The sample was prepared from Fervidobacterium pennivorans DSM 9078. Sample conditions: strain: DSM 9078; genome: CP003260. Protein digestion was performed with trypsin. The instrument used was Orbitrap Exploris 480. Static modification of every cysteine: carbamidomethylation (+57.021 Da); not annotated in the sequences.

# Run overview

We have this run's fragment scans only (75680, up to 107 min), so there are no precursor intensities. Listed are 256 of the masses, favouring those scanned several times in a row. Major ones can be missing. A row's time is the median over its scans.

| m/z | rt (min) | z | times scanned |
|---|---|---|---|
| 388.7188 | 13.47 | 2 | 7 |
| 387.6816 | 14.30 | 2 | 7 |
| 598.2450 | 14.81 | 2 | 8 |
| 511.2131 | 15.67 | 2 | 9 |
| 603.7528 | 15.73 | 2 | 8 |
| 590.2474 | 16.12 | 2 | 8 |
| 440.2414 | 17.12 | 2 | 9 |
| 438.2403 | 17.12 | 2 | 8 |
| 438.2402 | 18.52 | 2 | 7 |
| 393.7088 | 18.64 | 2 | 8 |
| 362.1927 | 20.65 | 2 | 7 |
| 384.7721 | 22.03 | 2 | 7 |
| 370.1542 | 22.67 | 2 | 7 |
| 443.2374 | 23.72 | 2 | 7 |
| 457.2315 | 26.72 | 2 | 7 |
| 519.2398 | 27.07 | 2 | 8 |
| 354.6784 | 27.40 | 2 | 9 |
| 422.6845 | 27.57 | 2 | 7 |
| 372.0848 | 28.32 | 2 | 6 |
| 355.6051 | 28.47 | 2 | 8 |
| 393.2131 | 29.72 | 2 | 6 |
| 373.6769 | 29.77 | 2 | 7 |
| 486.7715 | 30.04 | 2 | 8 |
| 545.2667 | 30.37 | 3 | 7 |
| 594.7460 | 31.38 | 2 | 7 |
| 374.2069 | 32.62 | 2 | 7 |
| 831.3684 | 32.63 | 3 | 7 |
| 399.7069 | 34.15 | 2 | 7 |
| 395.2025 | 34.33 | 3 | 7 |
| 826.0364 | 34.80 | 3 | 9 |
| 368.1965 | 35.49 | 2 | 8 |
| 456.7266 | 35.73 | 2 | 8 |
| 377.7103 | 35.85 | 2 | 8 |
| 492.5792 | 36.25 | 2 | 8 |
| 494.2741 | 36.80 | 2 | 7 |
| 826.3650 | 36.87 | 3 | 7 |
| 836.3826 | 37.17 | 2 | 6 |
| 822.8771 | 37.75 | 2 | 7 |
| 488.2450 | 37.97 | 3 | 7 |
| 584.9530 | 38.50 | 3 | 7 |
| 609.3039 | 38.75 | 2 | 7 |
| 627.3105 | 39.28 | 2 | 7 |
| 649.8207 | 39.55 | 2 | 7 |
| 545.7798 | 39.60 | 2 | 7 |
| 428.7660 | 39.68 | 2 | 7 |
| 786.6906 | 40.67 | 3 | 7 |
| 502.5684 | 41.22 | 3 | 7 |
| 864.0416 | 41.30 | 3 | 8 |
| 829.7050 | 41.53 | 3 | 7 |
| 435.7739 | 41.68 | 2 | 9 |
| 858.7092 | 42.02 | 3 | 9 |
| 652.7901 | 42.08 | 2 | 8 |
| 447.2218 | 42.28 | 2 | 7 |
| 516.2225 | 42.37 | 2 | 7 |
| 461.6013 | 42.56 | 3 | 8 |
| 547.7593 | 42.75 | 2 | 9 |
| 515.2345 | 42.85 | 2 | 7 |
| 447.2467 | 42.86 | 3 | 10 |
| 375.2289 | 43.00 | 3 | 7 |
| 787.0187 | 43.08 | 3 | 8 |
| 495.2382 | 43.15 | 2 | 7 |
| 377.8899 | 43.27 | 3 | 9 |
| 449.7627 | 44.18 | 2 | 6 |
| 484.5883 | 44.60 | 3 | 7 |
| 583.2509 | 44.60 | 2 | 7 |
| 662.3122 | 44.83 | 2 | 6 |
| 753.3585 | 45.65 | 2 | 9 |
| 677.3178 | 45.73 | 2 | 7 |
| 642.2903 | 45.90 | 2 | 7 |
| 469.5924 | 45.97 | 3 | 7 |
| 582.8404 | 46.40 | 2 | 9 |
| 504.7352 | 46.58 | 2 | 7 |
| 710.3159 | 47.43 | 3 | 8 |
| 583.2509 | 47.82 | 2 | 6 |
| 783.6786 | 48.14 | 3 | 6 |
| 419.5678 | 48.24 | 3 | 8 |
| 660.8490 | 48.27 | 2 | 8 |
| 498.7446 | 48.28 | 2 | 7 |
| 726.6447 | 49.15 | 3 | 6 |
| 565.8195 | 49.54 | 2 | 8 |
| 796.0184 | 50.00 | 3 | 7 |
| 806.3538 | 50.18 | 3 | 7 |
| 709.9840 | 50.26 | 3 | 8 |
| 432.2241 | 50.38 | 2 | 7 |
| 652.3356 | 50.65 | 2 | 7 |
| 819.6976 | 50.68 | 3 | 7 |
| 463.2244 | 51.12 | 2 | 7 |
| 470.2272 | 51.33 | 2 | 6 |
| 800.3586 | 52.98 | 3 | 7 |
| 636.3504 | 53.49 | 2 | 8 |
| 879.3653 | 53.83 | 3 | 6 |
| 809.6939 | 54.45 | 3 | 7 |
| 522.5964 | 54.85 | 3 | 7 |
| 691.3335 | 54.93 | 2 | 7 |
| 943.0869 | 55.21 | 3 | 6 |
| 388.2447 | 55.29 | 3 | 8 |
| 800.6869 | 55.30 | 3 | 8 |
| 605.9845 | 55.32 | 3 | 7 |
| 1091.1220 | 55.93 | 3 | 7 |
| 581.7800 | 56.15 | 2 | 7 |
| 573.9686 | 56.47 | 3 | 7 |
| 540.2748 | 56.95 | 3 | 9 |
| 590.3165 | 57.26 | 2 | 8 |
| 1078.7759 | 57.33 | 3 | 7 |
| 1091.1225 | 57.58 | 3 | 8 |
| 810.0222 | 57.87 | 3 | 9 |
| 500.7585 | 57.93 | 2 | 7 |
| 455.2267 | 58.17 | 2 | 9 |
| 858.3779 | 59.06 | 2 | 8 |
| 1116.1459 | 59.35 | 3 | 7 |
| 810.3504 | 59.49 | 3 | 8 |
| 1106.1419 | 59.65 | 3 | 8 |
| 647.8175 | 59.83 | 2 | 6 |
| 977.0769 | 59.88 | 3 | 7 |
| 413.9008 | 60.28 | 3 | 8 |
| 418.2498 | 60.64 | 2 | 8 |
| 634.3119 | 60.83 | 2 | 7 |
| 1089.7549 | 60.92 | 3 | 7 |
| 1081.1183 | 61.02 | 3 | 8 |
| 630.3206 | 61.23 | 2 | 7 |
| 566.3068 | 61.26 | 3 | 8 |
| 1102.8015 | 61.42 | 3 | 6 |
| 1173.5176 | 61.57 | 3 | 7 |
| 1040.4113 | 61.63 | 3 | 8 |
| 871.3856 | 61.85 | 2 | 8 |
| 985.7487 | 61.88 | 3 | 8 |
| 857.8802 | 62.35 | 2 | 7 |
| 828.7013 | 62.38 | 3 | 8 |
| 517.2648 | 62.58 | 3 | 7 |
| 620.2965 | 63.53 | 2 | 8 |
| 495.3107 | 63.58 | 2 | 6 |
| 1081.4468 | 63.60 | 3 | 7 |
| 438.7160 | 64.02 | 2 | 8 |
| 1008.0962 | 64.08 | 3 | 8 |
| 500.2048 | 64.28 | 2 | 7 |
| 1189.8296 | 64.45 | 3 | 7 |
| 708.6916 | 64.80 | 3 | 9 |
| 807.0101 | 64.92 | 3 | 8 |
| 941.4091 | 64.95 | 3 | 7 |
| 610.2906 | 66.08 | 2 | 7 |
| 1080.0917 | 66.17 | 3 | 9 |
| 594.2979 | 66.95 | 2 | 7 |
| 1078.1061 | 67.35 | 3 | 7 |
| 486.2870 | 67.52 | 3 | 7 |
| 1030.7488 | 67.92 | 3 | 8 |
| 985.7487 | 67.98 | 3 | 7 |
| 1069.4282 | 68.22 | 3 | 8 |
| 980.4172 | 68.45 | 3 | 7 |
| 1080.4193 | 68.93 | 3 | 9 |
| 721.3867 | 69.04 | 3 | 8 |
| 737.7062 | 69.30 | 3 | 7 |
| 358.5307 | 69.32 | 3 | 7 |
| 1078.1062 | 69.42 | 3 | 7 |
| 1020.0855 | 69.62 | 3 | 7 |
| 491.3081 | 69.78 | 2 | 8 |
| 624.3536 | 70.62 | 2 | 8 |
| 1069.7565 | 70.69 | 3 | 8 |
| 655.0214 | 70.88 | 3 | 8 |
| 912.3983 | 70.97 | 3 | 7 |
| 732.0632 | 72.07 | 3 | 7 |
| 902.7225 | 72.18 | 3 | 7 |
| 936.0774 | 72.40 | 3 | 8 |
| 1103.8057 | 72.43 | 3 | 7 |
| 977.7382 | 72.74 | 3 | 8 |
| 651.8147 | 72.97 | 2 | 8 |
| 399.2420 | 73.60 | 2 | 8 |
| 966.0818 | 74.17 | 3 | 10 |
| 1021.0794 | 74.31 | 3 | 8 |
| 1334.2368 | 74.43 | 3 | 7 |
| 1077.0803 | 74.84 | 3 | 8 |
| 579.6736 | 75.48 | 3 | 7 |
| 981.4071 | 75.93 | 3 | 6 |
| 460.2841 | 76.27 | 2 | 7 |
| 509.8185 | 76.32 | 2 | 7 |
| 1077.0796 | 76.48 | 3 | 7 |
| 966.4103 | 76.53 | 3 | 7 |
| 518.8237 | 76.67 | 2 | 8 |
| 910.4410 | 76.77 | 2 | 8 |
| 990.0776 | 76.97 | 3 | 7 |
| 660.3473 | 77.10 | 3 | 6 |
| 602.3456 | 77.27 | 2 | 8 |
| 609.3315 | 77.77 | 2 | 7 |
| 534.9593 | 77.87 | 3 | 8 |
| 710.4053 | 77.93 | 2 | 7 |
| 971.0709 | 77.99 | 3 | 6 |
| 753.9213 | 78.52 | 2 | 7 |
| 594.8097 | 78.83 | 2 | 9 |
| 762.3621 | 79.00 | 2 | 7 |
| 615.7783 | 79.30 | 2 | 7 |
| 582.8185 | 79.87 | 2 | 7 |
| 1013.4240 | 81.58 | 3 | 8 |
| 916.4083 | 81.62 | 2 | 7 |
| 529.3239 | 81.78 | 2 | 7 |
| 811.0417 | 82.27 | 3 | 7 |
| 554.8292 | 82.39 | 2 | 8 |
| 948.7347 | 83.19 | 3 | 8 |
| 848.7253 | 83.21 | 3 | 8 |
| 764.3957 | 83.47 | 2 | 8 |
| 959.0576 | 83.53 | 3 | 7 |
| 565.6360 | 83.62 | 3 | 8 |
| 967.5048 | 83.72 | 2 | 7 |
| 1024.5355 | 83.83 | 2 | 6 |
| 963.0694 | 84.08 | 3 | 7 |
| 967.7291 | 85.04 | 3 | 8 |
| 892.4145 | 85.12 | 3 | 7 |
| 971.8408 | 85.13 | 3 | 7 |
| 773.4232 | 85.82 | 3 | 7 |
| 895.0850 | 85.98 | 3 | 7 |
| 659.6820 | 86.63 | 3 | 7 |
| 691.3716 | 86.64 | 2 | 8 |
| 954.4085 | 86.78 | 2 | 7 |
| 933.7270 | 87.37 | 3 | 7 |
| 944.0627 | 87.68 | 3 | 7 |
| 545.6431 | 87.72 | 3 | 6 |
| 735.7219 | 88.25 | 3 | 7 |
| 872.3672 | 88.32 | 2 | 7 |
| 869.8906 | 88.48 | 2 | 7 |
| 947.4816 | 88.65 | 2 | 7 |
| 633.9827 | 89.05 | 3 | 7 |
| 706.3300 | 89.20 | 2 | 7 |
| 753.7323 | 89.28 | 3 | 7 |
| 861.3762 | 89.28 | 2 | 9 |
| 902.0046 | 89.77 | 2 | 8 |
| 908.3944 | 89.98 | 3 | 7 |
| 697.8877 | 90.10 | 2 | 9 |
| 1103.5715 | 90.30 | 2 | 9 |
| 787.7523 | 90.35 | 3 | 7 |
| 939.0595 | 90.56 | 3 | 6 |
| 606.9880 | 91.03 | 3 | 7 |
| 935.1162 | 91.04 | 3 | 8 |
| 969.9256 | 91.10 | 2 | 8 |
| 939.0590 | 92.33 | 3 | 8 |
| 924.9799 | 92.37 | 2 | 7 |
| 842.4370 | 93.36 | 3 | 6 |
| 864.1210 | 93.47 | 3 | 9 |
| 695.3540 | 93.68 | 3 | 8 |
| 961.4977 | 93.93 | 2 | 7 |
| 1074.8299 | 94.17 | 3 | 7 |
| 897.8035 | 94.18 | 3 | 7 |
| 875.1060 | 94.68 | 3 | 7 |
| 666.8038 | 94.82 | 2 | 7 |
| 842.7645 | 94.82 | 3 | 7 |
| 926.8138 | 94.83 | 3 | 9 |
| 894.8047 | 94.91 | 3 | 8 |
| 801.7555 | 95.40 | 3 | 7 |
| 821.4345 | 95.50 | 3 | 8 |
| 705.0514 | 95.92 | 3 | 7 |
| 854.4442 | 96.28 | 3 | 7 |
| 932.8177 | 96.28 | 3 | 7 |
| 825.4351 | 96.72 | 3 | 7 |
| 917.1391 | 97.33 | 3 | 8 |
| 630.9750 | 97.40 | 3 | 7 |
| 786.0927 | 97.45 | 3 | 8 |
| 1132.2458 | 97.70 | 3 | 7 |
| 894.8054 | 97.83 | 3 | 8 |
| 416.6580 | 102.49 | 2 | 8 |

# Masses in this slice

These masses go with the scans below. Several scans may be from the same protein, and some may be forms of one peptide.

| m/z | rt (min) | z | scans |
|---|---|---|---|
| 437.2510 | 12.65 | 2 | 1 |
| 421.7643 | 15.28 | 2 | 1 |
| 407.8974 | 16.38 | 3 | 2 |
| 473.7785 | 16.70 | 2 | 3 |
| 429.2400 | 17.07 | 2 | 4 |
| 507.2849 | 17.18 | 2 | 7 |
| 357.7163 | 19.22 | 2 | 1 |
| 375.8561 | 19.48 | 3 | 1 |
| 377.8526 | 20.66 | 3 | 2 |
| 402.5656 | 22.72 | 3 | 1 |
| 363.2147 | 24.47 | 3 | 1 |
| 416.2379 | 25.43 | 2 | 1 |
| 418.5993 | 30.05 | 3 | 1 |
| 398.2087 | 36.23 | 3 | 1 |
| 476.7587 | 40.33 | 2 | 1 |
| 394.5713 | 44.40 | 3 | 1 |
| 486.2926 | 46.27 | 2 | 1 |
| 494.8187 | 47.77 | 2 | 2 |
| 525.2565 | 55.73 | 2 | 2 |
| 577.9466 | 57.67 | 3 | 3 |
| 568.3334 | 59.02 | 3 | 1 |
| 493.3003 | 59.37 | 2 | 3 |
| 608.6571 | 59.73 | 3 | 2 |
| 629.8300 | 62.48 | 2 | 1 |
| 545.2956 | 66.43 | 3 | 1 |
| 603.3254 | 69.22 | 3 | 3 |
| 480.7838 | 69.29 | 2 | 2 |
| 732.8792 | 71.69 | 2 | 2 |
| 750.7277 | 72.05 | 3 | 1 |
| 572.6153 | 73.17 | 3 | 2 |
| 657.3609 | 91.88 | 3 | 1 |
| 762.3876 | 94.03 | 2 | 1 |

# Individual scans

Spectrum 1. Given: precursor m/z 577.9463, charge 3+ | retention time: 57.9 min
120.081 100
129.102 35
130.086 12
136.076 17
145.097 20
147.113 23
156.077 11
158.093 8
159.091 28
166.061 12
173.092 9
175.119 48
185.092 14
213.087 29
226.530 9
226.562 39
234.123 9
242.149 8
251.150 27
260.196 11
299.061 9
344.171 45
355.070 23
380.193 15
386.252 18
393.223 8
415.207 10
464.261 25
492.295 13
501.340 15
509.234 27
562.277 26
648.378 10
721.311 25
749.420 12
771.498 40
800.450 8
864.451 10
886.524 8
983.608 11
Fragment ions: imm(F) 120.081, y1-H2O 129.102, y1-NH3 130.086, y1 147.113, b2 251.150, y2 260.196, b3 380.193, y4 501.340, b4 509.234, y5 648.378, b6 721.311, y6 749.420, y7-CH4SO 800.450, y7 864.451
Possible sequences:
  IHEEPDFDTM[+15.9949]LQLK, probability 0.99
Source protein: Ribonuclease R (rnr, H9UB40)

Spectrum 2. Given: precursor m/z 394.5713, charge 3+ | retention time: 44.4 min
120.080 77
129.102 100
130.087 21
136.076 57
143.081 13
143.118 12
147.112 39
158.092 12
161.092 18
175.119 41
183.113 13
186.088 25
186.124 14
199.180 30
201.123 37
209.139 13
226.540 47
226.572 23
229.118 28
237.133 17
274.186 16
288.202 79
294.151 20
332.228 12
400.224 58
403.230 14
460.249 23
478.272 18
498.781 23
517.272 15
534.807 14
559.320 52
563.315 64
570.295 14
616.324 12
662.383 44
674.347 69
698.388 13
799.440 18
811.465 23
Fragment ions: y1-NH3 158.092, y1 175.119, a2 199.180, y7 2+ 400.224, y9 2+ 478.272, y10 2+ 534.807, y5 563.315, y6 662.383, y7 799.440
Possible sequences:
  LLGVHVSTISR, probability 0.99
Source protein: DNA-directed RNA polymerase specialized sigma subunit, sigma24 (Ferpe_1563, H9UDN7)

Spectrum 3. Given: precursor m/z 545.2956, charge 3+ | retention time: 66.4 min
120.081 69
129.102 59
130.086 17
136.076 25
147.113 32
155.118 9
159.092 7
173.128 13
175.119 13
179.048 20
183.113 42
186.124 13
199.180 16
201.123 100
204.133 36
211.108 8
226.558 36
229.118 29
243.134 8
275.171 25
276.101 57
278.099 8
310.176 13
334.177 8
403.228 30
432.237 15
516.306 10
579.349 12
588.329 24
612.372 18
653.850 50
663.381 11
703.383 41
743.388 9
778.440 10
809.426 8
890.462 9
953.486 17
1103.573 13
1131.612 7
Fragment ions: imm(F) 120.081, y1-H2O 129.102, y1-NH3 130.086, y1 147.113, y2-H2O 186.124, a2 201.123, y2 204.133, b2-H2O 211.108, b2 229.118, int(LE) 243.134, y3 275.171, b3-H2O 310.176, y5 403.228, y11 2+ 588.329, y12 2+ 653.850, y7 663.381, y13 2+ 703.383, b8-H2O 953.486
Possible sequences:
  EVVMNRLEFLGAAGK, probability 0.99
Source protein: Fructose-1,6-bisphosphate aldolase, class II (Ferpe_0489, H9UAT4)

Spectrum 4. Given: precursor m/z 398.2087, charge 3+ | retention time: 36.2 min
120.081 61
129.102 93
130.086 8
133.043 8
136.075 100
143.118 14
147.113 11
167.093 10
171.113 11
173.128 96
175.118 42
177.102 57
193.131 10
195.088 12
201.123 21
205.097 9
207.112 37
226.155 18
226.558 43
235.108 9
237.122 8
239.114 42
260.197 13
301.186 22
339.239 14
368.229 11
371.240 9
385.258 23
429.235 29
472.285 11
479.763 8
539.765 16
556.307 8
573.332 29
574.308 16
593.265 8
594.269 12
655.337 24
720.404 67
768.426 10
Fragment ions: imm(F) 120.081, imm(Y) 136.075, y1 175.118, y3 2+ 193.131, a2 207.112, b2 235.108, int(TH) 239.114, y3-NH3 368.229, y3 385.258, y7 2+ 429.235, y4 472.285, y8 2+ 479.763, y5-NH3 556.307, y5 573.332, y6 720.404
Possible sequences:
  AYTHFTSPIR, probability 0.99
Source protein: Ribonuclease R (rnr, H9UB40)

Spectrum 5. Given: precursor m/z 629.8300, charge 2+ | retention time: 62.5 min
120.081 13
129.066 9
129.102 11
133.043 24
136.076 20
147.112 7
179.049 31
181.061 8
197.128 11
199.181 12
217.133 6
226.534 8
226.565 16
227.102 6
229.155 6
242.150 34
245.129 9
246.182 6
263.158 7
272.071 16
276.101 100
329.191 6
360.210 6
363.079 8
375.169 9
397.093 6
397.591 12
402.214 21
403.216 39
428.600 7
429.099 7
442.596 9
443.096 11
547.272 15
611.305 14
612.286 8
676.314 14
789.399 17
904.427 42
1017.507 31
Fragment ions: b2 129.066, y1-H2O 129.102, y1 147.112, y2-NH3 229.155, b3 242.150, y2 246.182, y5 547.272, y6 676.314, y7 789.399, y8 904.427, y9 1017.507
Possible sequences:
  GAILDIEGDEVK, probability 0.99
Source protein: Ribonuclease R (rnr, H9UB40)

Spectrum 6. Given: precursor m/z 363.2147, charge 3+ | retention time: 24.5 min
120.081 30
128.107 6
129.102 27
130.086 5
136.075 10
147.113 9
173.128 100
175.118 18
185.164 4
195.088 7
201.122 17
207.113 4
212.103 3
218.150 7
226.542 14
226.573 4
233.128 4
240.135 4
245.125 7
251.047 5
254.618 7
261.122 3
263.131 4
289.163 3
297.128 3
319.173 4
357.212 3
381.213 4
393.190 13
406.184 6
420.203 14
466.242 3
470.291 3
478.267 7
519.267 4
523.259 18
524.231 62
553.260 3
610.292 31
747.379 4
Fragment ions: y1 175.118, a2 185.164, y2 289.163, p-H2O 3+ 357.212, y3 420.203, b4 470.291, y4 519.267, y6 747.379
Possible sequences:
  LVKEVVMNR, probability 0.90
Source protein: Fructose-1,6-bisphosphate aldolase, class II (Ferpe_0489, H9UAT4)

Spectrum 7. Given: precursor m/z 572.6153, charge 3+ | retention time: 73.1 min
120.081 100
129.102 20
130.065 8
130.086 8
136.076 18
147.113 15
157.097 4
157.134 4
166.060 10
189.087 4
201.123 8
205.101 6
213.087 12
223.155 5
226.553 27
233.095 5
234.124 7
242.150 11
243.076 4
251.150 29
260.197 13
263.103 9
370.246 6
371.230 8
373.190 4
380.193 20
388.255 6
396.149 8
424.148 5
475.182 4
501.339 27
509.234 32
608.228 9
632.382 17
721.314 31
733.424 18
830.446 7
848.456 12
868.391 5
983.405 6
Against scan 1, this peptide measures about 15.99 Da lighter. The peaks in common include scan 1's b2, b3, b4, b6, y1, y2 and y4. Shifted by that mass: scan 1's y5 to 632.382, y6 to 733.424, y7 to 848.456.
Fragment ions: imm(F) 120.081, y1-H2O 129.102, y1-NH3 130.086, y1 147.113, int(TM-CO) 205.101, int(PD) 213.087, a2 223.155, int(TM) 233.095, int(LQ) 242.150, b2 251.150, y2 260.197, int(DF) 263.103, y3-H2O 370.246, y3-NH3 371.230, int(MLQ) 373.190, b3 380.193, y3 388.255, int(HEE) 396.149, int(PDFD) 475.182, y4 501.339, b4 509.234, y5 632.382, b6 721.314, y6 733.424, y7-H2O 830.446, y7 848.456, b7 868.391, b8 983.405
Possible sequences:
  IHEEPDFDTMLQLK, probability 0.99
Source protein: Ribonuclease R (rnr, H9UB40)

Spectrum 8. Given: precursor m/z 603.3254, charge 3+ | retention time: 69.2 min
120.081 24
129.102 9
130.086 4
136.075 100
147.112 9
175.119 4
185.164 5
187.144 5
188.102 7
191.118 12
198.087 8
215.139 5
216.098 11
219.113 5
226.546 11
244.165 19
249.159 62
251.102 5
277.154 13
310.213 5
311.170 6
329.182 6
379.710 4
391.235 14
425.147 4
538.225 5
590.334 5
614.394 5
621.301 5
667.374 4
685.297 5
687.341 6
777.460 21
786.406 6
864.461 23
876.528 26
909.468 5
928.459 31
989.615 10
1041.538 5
Fragment ions: imm(F) 120.081, y1-H2O 129.102, y1-NH3 130.086, y1 147.112, y3 391.235, b6 687.341, b7 786.406, y7 909.468
Possible sequences:
  KRGESEVIIEEFMIK, probability 0.90
Source protein: Ribonuclease R (rnr, H9UB40)

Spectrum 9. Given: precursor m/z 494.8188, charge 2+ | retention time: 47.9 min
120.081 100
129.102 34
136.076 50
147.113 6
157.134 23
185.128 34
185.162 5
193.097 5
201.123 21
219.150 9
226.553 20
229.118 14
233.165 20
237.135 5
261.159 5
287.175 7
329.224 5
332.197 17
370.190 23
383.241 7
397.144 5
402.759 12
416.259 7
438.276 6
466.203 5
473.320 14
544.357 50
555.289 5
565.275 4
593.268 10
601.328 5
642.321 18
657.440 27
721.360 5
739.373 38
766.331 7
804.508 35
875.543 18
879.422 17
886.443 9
Fragment ions: imm(F) 120.081, y1-H2O 129.102, y1 147.113, a2 157.134, b2 185.128, int(FI-CO) 233.165, int(FI) 261.159, y6 2+ 329.224, b3 332.197, y7 2+ 402.759, y8 2+ 438.276, y4 473.320, y5 544.357, y6 657.440, y7 804.508, y8 875.543
Possible sequences:
  IAFIAGLRK, probability 0.99
Source protein: Fructose-1,6-bisphosphate aldolase, class II (Ferpe_0489, H9UAT4)

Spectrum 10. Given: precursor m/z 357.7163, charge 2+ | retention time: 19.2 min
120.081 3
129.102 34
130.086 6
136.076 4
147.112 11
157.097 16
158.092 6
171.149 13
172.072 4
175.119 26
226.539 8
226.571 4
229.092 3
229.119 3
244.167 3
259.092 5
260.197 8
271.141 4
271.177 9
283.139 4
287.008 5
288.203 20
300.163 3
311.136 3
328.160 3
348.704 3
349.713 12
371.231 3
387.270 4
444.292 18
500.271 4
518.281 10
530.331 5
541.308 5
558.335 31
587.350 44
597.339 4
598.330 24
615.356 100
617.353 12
Fragment ions: a2 129.102, b2 157.097, y1-NH3 158.092, int(GN) 172.072, y1 175.119, int(GNG) 229.092, b3 271.141, y2-NH3 271.177, y2 288.203, b4-NH3 311.136, b4 328.160, y3 387.270, y4 444.292, y5-NH3 541.308, y5 558.335, y6-NH3 598.330, y6 615.356
Possible sequences:
  VGNGVIR, probability 0.99
Source protein: Ribonuclease R (rnr, H9UB40)

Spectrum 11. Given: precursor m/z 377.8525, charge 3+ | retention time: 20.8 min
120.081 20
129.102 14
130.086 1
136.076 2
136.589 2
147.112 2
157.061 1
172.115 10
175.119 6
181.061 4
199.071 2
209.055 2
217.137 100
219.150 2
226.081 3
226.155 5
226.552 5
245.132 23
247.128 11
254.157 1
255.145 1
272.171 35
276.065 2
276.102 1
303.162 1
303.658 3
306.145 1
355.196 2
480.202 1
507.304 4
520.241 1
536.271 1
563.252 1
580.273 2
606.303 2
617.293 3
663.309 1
Fragment ions: imm(F) 120.081, y2 2+ 136.589, y1 175.119, b2-H2O 226.081, y2-NH3 255.145, y2 272.171, int(PKE) 355.196, int(KEFD) 520.241, b5-H2O 580.273, int(PKEFD) 617.293, y5 663.309
Possible sequences:
  ENPKEFDPR, probability 0.90
Source protein: Fructose-1,6-bisphosphate aldolase, class II (Ferpe_0489, H9UAT4)

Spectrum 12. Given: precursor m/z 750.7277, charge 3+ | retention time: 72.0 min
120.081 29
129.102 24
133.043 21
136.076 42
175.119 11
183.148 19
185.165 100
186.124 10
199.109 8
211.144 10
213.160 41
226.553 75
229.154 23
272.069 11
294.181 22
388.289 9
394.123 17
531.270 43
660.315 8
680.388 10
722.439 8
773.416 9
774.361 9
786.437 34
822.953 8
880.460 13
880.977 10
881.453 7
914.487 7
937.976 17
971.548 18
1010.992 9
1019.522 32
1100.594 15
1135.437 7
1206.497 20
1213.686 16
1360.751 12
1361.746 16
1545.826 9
Fragment ions: imm(F) 120.081, y1-H2O 129.102, imm(Y) 136.076, a2 185.165, int(GK) 186.124, b2 213.160, y3 388.289, int(YDD) 394.123, y14 2+ 773.416, y7 786.437, y15 2+ 822.953, y16 2+ 880.460, y17 2+ 937.976, y9 971.548, y18-NH3 2+ 1010.992, y18 2+ 1019.522, y10 1100.594, y11 1213.686, y12 1360.751, y12 13C 1361.746, y14 1545.826
Possible sequences:
  LVYDDVNAFLEGKPEGDKLK, probability 0.99
Source protein: Ribonuclease R (rnr, H9UB40)

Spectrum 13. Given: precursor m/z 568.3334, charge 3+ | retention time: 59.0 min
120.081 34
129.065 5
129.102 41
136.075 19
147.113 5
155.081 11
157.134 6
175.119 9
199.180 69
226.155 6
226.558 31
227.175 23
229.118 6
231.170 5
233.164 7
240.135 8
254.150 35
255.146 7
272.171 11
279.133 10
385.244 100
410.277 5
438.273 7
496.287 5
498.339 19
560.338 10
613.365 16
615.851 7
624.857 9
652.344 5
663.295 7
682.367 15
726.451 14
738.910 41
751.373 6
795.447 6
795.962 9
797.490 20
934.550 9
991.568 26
Fragment ions: y1 175.119, a2 199.180, b2 227.175, int(LD) 229.118, y2-NH3 255.146, y2 272.171, y9 2+ 496.287, y4 498.339, y10 2+ 560.338, y5 613.365, y11-H2O 2+ 615.851, y11 2+ 624.857, y12 2+ 682.367, y6 726.451, y13 2+ 738.910, y14 2+ 795.447, y7 797.490, y8 934.550, y9 991.568
Possible sequences:
  IILDEKGHAIDIIPR, probability 0.99
Source protein: Ribonuclease R (rnr, H9UB40)

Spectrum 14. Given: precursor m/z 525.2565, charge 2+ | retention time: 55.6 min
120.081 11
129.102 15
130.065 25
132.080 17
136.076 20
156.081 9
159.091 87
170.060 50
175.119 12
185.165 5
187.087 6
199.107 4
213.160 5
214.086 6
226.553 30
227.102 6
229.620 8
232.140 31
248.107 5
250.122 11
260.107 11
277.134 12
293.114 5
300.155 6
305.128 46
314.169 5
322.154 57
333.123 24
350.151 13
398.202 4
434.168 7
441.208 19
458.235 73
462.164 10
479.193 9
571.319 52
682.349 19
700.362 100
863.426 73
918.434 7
Fragment ions: imm(Y) 136.076, imm(W) 159.091, y1 175.119, int(PE-CO) 199.107, int(PE) 227.102, y4 2+ 229.620, y2 232.140, int(YE) 293.114, a2 322.154, b2 350.151, y4-NH3 441.208, y4 458.235, b3 479.193, y5 571.319, y6-H2O 682.349, y6 700.362, y7 863.426
Possible sequences:
  WYELPEGR, probability 0.99
Source protein: Ribonuclease R (rnr, H9UB40)

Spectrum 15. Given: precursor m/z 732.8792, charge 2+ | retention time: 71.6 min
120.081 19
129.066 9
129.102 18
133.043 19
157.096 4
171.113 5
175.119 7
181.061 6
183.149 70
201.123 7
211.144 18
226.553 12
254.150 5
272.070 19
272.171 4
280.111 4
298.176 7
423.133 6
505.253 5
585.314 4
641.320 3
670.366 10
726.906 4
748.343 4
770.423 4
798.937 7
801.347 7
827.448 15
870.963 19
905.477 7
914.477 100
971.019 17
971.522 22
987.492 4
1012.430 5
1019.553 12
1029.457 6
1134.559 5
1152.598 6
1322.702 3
Fragment ions: imm(F) 120.081, a2 201.123, b8 987.492, b9 1134.559
Possible sequences:
  EVVM[+15.9949]NRLEFLGAA, probability 0.45
Source protein: Fructose-1,6-bisphosphate aldolase, class II (Ferpe_0489, H9UAT4), if the peptide is right

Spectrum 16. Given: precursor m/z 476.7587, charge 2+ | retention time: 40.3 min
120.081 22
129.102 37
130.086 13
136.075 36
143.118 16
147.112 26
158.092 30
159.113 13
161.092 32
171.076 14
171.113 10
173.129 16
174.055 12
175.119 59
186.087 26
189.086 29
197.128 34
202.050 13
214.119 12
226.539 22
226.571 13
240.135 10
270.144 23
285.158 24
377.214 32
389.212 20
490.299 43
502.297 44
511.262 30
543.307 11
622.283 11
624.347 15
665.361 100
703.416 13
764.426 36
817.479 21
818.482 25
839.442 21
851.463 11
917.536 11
Fragment ions: imm(Y) 136.075, y1-NH3 158.092, a2 161.092, b2-H2O 171.076, y1 175.119, b2 189.086, b3-H2O 270.144, y3 389.212, y4 502.297, y5 665.361, y6 764.426, y7 851.463
Possible sequences:
  TSVYLVDR, probability 0.99
Source protein: Ribonuclease R (rnr, H9UB40)

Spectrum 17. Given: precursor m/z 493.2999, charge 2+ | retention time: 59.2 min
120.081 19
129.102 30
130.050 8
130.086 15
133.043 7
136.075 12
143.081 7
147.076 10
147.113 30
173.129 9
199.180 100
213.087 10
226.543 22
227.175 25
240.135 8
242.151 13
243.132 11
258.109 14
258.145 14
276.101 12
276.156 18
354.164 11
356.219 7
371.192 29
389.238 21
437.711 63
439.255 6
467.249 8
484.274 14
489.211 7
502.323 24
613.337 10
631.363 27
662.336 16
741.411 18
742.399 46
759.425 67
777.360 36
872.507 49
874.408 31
Fragment ions: y1-H2O 129.102, y1-NH3 130.086, y1 147.113, a2 199.180, b2 227.175, int(LQ) 242.151, int(EL) 243.132, int(QE) 258.109, y2-H2O 258.145, y2 276.156, int(ELL) 356.219, int(LQE) 371.192, y3 389.238, b4-NH3 467.249, b4 484.274, y4 502.323, y5 631.363, y6-H2O 741.411, y6-NH3 742.399, y6 759.425, y7 872.507
Possible sequences:
  ILQELLEK, probability 0.99
Source protein: Ribonuclease R (rnr, H9UB40)

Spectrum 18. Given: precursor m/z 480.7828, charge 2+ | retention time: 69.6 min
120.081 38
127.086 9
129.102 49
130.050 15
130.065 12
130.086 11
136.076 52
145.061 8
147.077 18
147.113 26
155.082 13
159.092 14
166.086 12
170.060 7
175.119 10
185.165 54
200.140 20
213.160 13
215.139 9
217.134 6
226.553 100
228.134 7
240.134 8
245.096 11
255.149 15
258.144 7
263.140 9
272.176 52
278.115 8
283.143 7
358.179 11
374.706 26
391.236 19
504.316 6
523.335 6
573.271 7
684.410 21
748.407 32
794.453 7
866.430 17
Fragment ions: imm(F) 120.081, y1-H2O 129.102, y1-NH3 130.086, y1 147.113, a2 185.165, b2 213.160, int(IPM[+15.9949]) 358.179, y6 2+ 374.706, y3 391.236, y4 504.316, y6-CH4SO 684.410, y6 748.407
Possible sequences:
  VIPM[+15.9949]LPFK, probability 0.95
Source protein: Ribonuclease R (rnr, H9UB40)

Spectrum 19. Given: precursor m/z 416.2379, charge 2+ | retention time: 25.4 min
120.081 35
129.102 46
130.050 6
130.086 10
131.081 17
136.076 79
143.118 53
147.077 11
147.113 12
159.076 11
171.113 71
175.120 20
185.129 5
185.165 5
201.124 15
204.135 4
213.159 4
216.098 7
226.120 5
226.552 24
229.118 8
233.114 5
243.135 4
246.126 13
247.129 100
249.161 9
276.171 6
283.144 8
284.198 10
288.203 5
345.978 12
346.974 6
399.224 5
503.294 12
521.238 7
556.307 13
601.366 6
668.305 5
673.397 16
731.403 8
Fragment ions: a2 131.081, b2 159.076, y1 175.120, b3 216.098, y4 503.294, y6 673.397
Possible sequences:
  SAGIQISR, probability 0.45
Source protein: DNA-directed RNA polymerase specialized sigma subunit, sigma24 (Ferpe_1563, H9UDN7), if the peptide is right

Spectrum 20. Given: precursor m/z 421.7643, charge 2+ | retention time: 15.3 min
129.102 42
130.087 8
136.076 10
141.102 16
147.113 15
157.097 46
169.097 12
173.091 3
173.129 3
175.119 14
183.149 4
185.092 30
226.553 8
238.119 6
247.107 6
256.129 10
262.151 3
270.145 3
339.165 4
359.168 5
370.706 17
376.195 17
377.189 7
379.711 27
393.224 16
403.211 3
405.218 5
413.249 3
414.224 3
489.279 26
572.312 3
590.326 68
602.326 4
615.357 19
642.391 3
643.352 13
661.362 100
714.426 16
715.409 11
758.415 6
Fragment ions: y1 175.119, p-NH3 2+ 413.249, y6 615.357, y7 714.426
Possible sequences:
  KVGNGVIR, probability 0.70
Source protein: Ribonuclease R (rnr, H9UB40), if the peptide is right

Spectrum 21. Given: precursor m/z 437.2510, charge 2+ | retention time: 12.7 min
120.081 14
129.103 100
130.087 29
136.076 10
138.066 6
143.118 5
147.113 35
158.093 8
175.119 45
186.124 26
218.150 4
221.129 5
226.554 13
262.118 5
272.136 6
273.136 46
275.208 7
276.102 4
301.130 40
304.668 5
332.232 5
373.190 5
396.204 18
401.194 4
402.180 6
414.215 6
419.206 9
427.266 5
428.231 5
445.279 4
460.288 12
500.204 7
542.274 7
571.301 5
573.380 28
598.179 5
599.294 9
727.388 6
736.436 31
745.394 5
Fragment ions: y1-H2O 129.103, y1-NH3 130.087, imm(Y) 136.076, y1 147.113, int(GK) 186.124, a2 273.136, y2 275.208, b2 301.130, y3 332.232, b3-H2O 396.204, b3 414.215, y5 460.288, b5 542.274, a6 571.301, b6 599.294, b7 727.388, y7 736.436
Possible sequences:
  HYLGAGKK, probability 0.99
Source protein: Fructose-1,6-bisphosphate aldolase, class II (Ferpe_0489, H9UAT4)

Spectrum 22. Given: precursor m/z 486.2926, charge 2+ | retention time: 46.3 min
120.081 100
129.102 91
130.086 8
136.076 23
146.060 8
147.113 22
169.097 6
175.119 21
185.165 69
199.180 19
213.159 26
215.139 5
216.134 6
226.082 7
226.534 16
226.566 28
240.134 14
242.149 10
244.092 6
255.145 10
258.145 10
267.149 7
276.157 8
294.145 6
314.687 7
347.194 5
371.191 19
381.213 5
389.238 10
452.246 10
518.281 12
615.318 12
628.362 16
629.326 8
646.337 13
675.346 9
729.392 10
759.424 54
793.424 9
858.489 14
Fragment ions: y1-H2O 129.102, y1-NH3 130.086, y1 147.113, a2 185.165, b2 213.159, y2-H2O 258.145, y2 276.157, int(LQE) 371.191, y3 389.238, y4 518.281, y5 646.337, y6 759.424, y7 858.489
Possible sequences:
  IVLQEIEK, probability 0.99
Source protein: DNA-directed RNA polymerase specialized sigma subunit, sigma24 (Ferpe_1563, H9UDN7)

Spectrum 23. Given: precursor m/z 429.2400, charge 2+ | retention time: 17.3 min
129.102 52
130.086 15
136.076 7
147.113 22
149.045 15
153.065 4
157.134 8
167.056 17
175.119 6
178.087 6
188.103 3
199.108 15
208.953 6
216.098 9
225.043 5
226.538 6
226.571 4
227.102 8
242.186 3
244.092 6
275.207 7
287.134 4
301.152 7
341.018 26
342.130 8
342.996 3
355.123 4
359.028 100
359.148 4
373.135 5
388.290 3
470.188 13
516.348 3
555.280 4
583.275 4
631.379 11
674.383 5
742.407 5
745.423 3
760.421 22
Fragment ions: y1-H2O 129.102, y1-NH3 130.086, y1 147.113, a2 199.108, b2 227.102, y2 275.207, b3 342.130, int(EDQ-H2O) 355.123, int(EDQ) 373.135, y3 388.290, b4 470.188, y4 516.348, a5 555.280, b5 583.275, y5 631.379, y6-H2O 742.407, y6 760.421
Possible sequences:
  PEDQLKK, probability 0.99
Source protein: Fructose-1,6-bisphosphate aldolase, class II (Ferpe_0489, H9UAT4)

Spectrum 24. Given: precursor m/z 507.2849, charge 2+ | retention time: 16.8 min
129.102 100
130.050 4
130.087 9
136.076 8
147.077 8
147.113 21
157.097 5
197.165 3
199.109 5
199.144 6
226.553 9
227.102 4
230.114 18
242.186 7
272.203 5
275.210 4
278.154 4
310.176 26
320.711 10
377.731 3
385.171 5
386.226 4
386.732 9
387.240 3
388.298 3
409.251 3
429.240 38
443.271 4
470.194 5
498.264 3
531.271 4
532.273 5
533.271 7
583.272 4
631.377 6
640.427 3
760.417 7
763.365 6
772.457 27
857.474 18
Against scan 23, this peptide measures about 156.09 Da heavier. The peaks in common include that scan's y1, y2, y3, y5 and y6.
Fragment ions: a2 129.102, y1-NH3 130.087, y1 147.113, b2 157.097, int(PE-CO) 199.109, int(PE) 227.102, int(LK) 242.186, y2 275.210, y3 388.298, y7 2+ 429.240, int(PEDQL) 583.272, y5 631.377, y6 760.417, y7 857.474
Possible sequences:
  GVPEDQLKK, probability 0.99
Source protein: Fructose-1,6-bisphosphate aldolase, class II (Ferpe_0489, H9UAT4)

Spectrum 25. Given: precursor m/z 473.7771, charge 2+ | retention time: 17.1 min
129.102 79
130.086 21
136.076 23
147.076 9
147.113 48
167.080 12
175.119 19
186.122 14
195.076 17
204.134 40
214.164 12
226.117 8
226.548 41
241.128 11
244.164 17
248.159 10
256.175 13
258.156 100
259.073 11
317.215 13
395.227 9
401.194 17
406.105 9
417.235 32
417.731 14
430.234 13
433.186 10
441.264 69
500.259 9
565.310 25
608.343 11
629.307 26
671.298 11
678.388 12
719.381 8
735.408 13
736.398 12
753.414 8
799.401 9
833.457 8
Fragment ions: y1-H2O 129.102, y1-NH3 130.086, y1 147.113, y2 244.164, y7 2+ 417.235, y5 608.343, y6-NH3 719.381, y6 736.398, y7 833.457
Possible sequences:
  LPQNIHPK, probability 0.95
Source protein: Ribonuclease R (rnr, H9UB40)

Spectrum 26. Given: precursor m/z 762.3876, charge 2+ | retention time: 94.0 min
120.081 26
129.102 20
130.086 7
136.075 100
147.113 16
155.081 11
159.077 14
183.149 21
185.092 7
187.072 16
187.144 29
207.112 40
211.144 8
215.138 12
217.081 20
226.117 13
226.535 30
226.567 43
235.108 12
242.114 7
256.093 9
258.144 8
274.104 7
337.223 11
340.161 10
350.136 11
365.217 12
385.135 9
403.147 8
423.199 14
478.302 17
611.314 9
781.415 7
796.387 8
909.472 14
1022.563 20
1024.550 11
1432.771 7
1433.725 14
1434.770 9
Against scan 8, this peptide measures about 284.19 Da lighter. The peaks in common include that scan's y1 and y7. Shifted by that mass: scan 8's b6 to 403.147 (b4 here).
Fragment ions: imm(F) 120.081, y1-H2O 129.102, y1-NH3 130.086, y1 147.113, a2 159.077, b2 187.072, b3-H2O 256.093, b3 274.104, b4-H2O 385.135, b4 403.147, y6 796.387, y7 909.472, y8 1022.563
Possible sequences:
  GESEVIIEEFMIK, probability 0.99
Source protein: Ribonuclease R (rnr, H9UB40)

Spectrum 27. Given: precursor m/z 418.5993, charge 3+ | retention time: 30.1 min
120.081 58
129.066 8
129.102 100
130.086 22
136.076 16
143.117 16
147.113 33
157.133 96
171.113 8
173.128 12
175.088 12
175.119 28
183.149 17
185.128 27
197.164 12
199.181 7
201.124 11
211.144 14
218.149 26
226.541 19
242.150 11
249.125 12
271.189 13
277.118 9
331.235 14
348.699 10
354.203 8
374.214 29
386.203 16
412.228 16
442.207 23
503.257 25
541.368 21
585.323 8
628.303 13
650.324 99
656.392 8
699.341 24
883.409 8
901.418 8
Fragment ions: y1-H2O 129.102, y1-NH3 130.086, y1 147.113, y2-NH3 201.124, y2 218.149, y5 2+ 271.189, y3 331.235, b6-NH3 2+ 348.699, b3-NH3 354.203, y5 541.368, y6 656.392
Possible sequences:
  KIEVKDPIIAK, probability 0.99
Source protein: DNA-directed RNA polymerase specialized sigma subunit, sigma24 (Ferpe_1563, H9UDN7)

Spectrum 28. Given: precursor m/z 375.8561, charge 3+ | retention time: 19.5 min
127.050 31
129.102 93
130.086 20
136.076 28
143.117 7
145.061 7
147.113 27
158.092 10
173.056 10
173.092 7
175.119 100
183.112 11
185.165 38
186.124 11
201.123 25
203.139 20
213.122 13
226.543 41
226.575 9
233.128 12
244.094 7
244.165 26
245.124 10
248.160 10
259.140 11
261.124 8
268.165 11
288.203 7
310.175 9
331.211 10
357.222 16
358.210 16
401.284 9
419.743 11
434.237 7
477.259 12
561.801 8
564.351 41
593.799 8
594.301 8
Fragment ions: y1-H2O 129.102, y1-NH3 130.086, imm(Y) 136.076, a2 145.061, y1 147.113, b2 173.056, y2 248.160, y7 2+ 419.743, y8 2+ 477.259
Possible sequences:
  GDDGRYTLTK, probability 0.80
Source protein: Ribonuclease R (rnr, H9UB40), if the peptide is right

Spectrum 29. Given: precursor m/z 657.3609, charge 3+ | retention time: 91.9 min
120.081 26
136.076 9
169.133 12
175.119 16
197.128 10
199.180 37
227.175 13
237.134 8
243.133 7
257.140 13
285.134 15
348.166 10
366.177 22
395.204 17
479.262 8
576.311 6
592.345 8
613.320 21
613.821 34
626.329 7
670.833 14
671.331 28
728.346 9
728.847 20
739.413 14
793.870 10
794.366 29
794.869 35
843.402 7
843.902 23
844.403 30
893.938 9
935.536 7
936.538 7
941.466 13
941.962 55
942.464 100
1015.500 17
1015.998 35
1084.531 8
Fragment ions: none made
Possible sequences:
  GAILDIEGDEVKIILDEK, probability 0.60
Source protein: Ribonuclease R (rnr, H9UB40), if the peptide is right

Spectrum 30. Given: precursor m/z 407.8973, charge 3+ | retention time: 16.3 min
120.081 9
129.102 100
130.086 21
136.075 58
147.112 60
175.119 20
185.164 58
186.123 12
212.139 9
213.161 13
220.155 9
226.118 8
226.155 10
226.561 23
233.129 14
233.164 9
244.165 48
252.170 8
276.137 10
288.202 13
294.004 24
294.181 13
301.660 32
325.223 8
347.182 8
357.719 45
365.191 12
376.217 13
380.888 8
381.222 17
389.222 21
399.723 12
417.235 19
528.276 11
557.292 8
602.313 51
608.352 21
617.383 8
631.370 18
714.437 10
Against scan 25, this peptide measures about 275.13 Da heavier. The peaks in common include that scan's y1, y2, y5 and y7 2+.
Fragment ions: y1-H2O 129.102, y1-NH3 130.086, y1 147.112, b2-CH4SO 212.139, y2-H2O 226.155, y2 244.165, b2 276.137, b3-CH4SO 325.223, int(NIH) 365.191, y3 381.222, b3 389.222, y7 2+ 417.235, y5 608.352
Possible sequences:
  M[+15.9949]KLPQNIHPK, probability 0.99
Source protein: Ribonuclease R (rnr, H9UB40)

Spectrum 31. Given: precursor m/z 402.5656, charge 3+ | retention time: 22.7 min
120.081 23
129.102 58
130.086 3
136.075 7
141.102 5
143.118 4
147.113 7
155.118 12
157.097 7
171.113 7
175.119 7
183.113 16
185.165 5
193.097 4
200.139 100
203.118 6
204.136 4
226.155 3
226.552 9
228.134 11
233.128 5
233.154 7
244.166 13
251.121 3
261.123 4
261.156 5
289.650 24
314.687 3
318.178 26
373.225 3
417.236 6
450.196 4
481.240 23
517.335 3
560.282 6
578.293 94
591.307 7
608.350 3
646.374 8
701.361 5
Relative to scan 30, this peptide measures about 16.00 Da lighter. Shared peaks include that scan's y1, y2, y5 and y7 2+. Shifted by that mass: scan 30's b3 to 373.225.
Fragment ions: y1-H2O 129.102, y1-NH3 130.086, y1 147.113, y2-H2O 226.155, y2 244.166, b3 373.225, y7 2+ 417.236, y5 608.350
Possible sequences:
  MKLPQNIHPK, probability 0.90
Source protein: Ribonuclease R (rnr, H9UB40)

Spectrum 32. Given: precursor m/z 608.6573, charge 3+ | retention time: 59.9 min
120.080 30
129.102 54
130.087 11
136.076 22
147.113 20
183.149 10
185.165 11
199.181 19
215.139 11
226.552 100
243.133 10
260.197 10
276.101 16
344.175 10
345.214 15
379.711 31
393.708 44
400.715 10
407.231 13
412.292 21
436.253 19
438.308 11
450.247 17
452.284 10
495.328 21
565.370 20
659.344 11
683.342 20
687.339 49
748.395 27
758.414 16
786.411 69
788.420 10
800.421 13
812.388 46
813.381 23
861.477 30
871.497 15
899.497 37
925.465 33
Relative to scan 8, this peptide measures about 16.00 Da heavier. The peaks in common include that scan's b6, b7 and y1. Moved by the same mass: that scan's y3 to 407.231, y7 to 925.465.
Fragment ions: imm(F) 120.080, y1-H2O 129.102, y1-NH3 130.087, y1 147.113, int(IE-CO) 215.139, int(IE) 243.133, y2 260.197, b6 2+ 344.175, b7 2+ 393.708, y3 407.231, b8 2+ 450.247, a6 659.344, y5 683.342, b6 687.339, a7 758.414, b7 786.411, y6 812.388, a8 871.497, b8 899.497, y7 925.465
Possible sequences:
  KRGESEVIIEEFM[+15.9949]IK, probability 0.99
Source protein: Ribonuclease R (rnr, H9UB40)

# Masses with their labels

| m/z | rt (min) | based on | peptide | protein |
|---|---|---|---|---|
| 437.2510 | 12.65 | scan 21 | HYLGAGKK | Fructose-1,6-bisphosphate aldolase, class II (H9UAT4) |
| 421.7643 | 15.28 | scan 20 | KVGNGVIR (uncertain) | rnr, if the peptide is right |
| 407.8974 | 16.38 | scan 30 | M[+15.9949]KLPQNIHPK | rnr |
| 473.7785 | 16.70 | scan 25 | LPQNIHPK | rnr |
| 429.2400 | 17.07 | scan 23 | PEDQLKK | Fructose-1,6-bisphosphate aldolase, class II (H9UAT4) |
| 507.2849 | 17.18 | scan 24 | GVPEDQLKK | Fructose-1,6-bisphosphate aldolase, class II (H9UAT4) |
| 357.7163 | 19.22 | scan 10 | VGNGVIR | rnr |
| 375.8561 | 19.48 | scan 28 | GDDGRYTLTK (uncertain) | rnr, if the peptide is right |
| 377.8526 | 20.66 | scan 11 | ENPKEFDPR | Fructose-1,6-bisphosphate aldolase, class II (H9UAT4) |
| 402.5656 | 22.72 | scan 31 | MKLPQNIHPK | rnr |
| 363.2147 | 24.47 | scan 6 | LVKEVVMNR | Fructose-1,6-bisphosphate aldolase, class II (H9UAT4) |
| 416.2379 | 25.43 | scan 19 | SAGIQISR (only a guess) | DNA-directed RNA polymerase specialized sigma subunit, sigma24 (H9UDN7), if the peptide is right |
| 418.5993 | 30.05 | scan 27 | KIEVKDPIIAK | DNA-directed RNA polymerase specialized sigma subunit, sigma24 (H9UDN7) |
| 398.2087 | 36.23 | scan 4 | AYTHFTSPIR | rnr |
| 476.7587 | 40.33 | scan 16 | TSVYLVDR | rnr |
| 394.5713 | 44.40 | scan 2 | LLGVHVSTISR | DNA-directed RNA polymerase specialized sigma subunit, sigma24 (H9UDN7) |
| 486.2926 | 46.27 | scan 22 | IVLQEIEK | DNA-directed RNA polymerase specialized sigma subunit, sigma24 (H9UDN7) |
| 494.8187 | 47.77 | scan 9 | IAFIAGLRK | Fructose-1,6-bisphosphate aldolase, class II (H9UAT4) |
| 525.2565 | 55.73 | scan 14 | WYELPEGR | rnr |
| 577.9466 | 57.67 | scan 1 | IHEEPDFDTM[+15.9949]LQLK | rnr |
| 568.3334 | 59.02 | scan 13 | IILDEKGHAIDIIPR | rnr |
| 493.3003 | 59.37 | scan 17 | ILQELLEK | rnr |
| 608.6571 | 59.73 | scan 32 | KRGESEVIIEEFM[+15.9949]IK | rnr |
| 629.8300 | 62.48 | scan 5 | GAILDIEGDEVK | rnr |
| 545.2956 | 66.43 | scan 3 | EVVMNRLEFLGAAGK | Fructose-1,6-bisphosphate aldolase, class II (H9UAT4) |
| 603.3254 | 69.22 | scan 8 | KRGESEVIIEEFMIK | rnr |
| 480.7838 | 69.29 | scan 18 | VIPM[+15.9949]LPFK | rnr |
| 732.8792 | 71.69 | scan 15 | EVVM[+15.9949]NRLEFLGAA (only a guess) | Fructose-1,6-bisphosphate aldolase, class II (H9UAT4), if the peptide is right |
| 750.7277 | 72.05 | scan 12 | LVYDDVNAFLEGKPEGDKLK | rnr |
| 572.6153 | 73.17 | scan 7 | IHEEPDFDTMLQLK | rnr |
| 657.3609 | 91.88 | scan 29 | GAILDIEGDEVKIILDEK (uncertain) | rnr, if the peptide is right |
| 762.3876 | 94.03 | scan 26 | GESEVIIEEFMIK | rnr |

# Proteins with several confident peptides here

- Scans 1, 4, 5, 7, 8, 10, 12, 13, 14, 16, 17, 18, 25, 26, 30, 31 and 32: 14 peptides of Ribonuclease R (rnr, H9UB40). These scans cover residues 115-122, 303-318, 352-358, 363-382, 406-447, 467-480, 490-507 and 544-553 of its 766 residues. Scans 20, 28 and 29 may belong here too.
- Scans 2, 22 and 27: 3 peptides of DNA-directed RNA polymerase specialized sigma subunit, sigma24 (Ferpe_1563, H9UDN7). These scans cover residues 154-164, 206-216 and 244-251 of its 304 residues. Scan 19 may belong here too.
- Scans 3, 6, 9, 11, 21, 23 and 24: 7 peptides of Fructose-1,6-bisphosphate aldolase, class II (Ferpe_0489, H9UAT4). These scans cover residues 239-247, 264-272 and 276-310 of its 311 residues. Scan 15 may belong here too.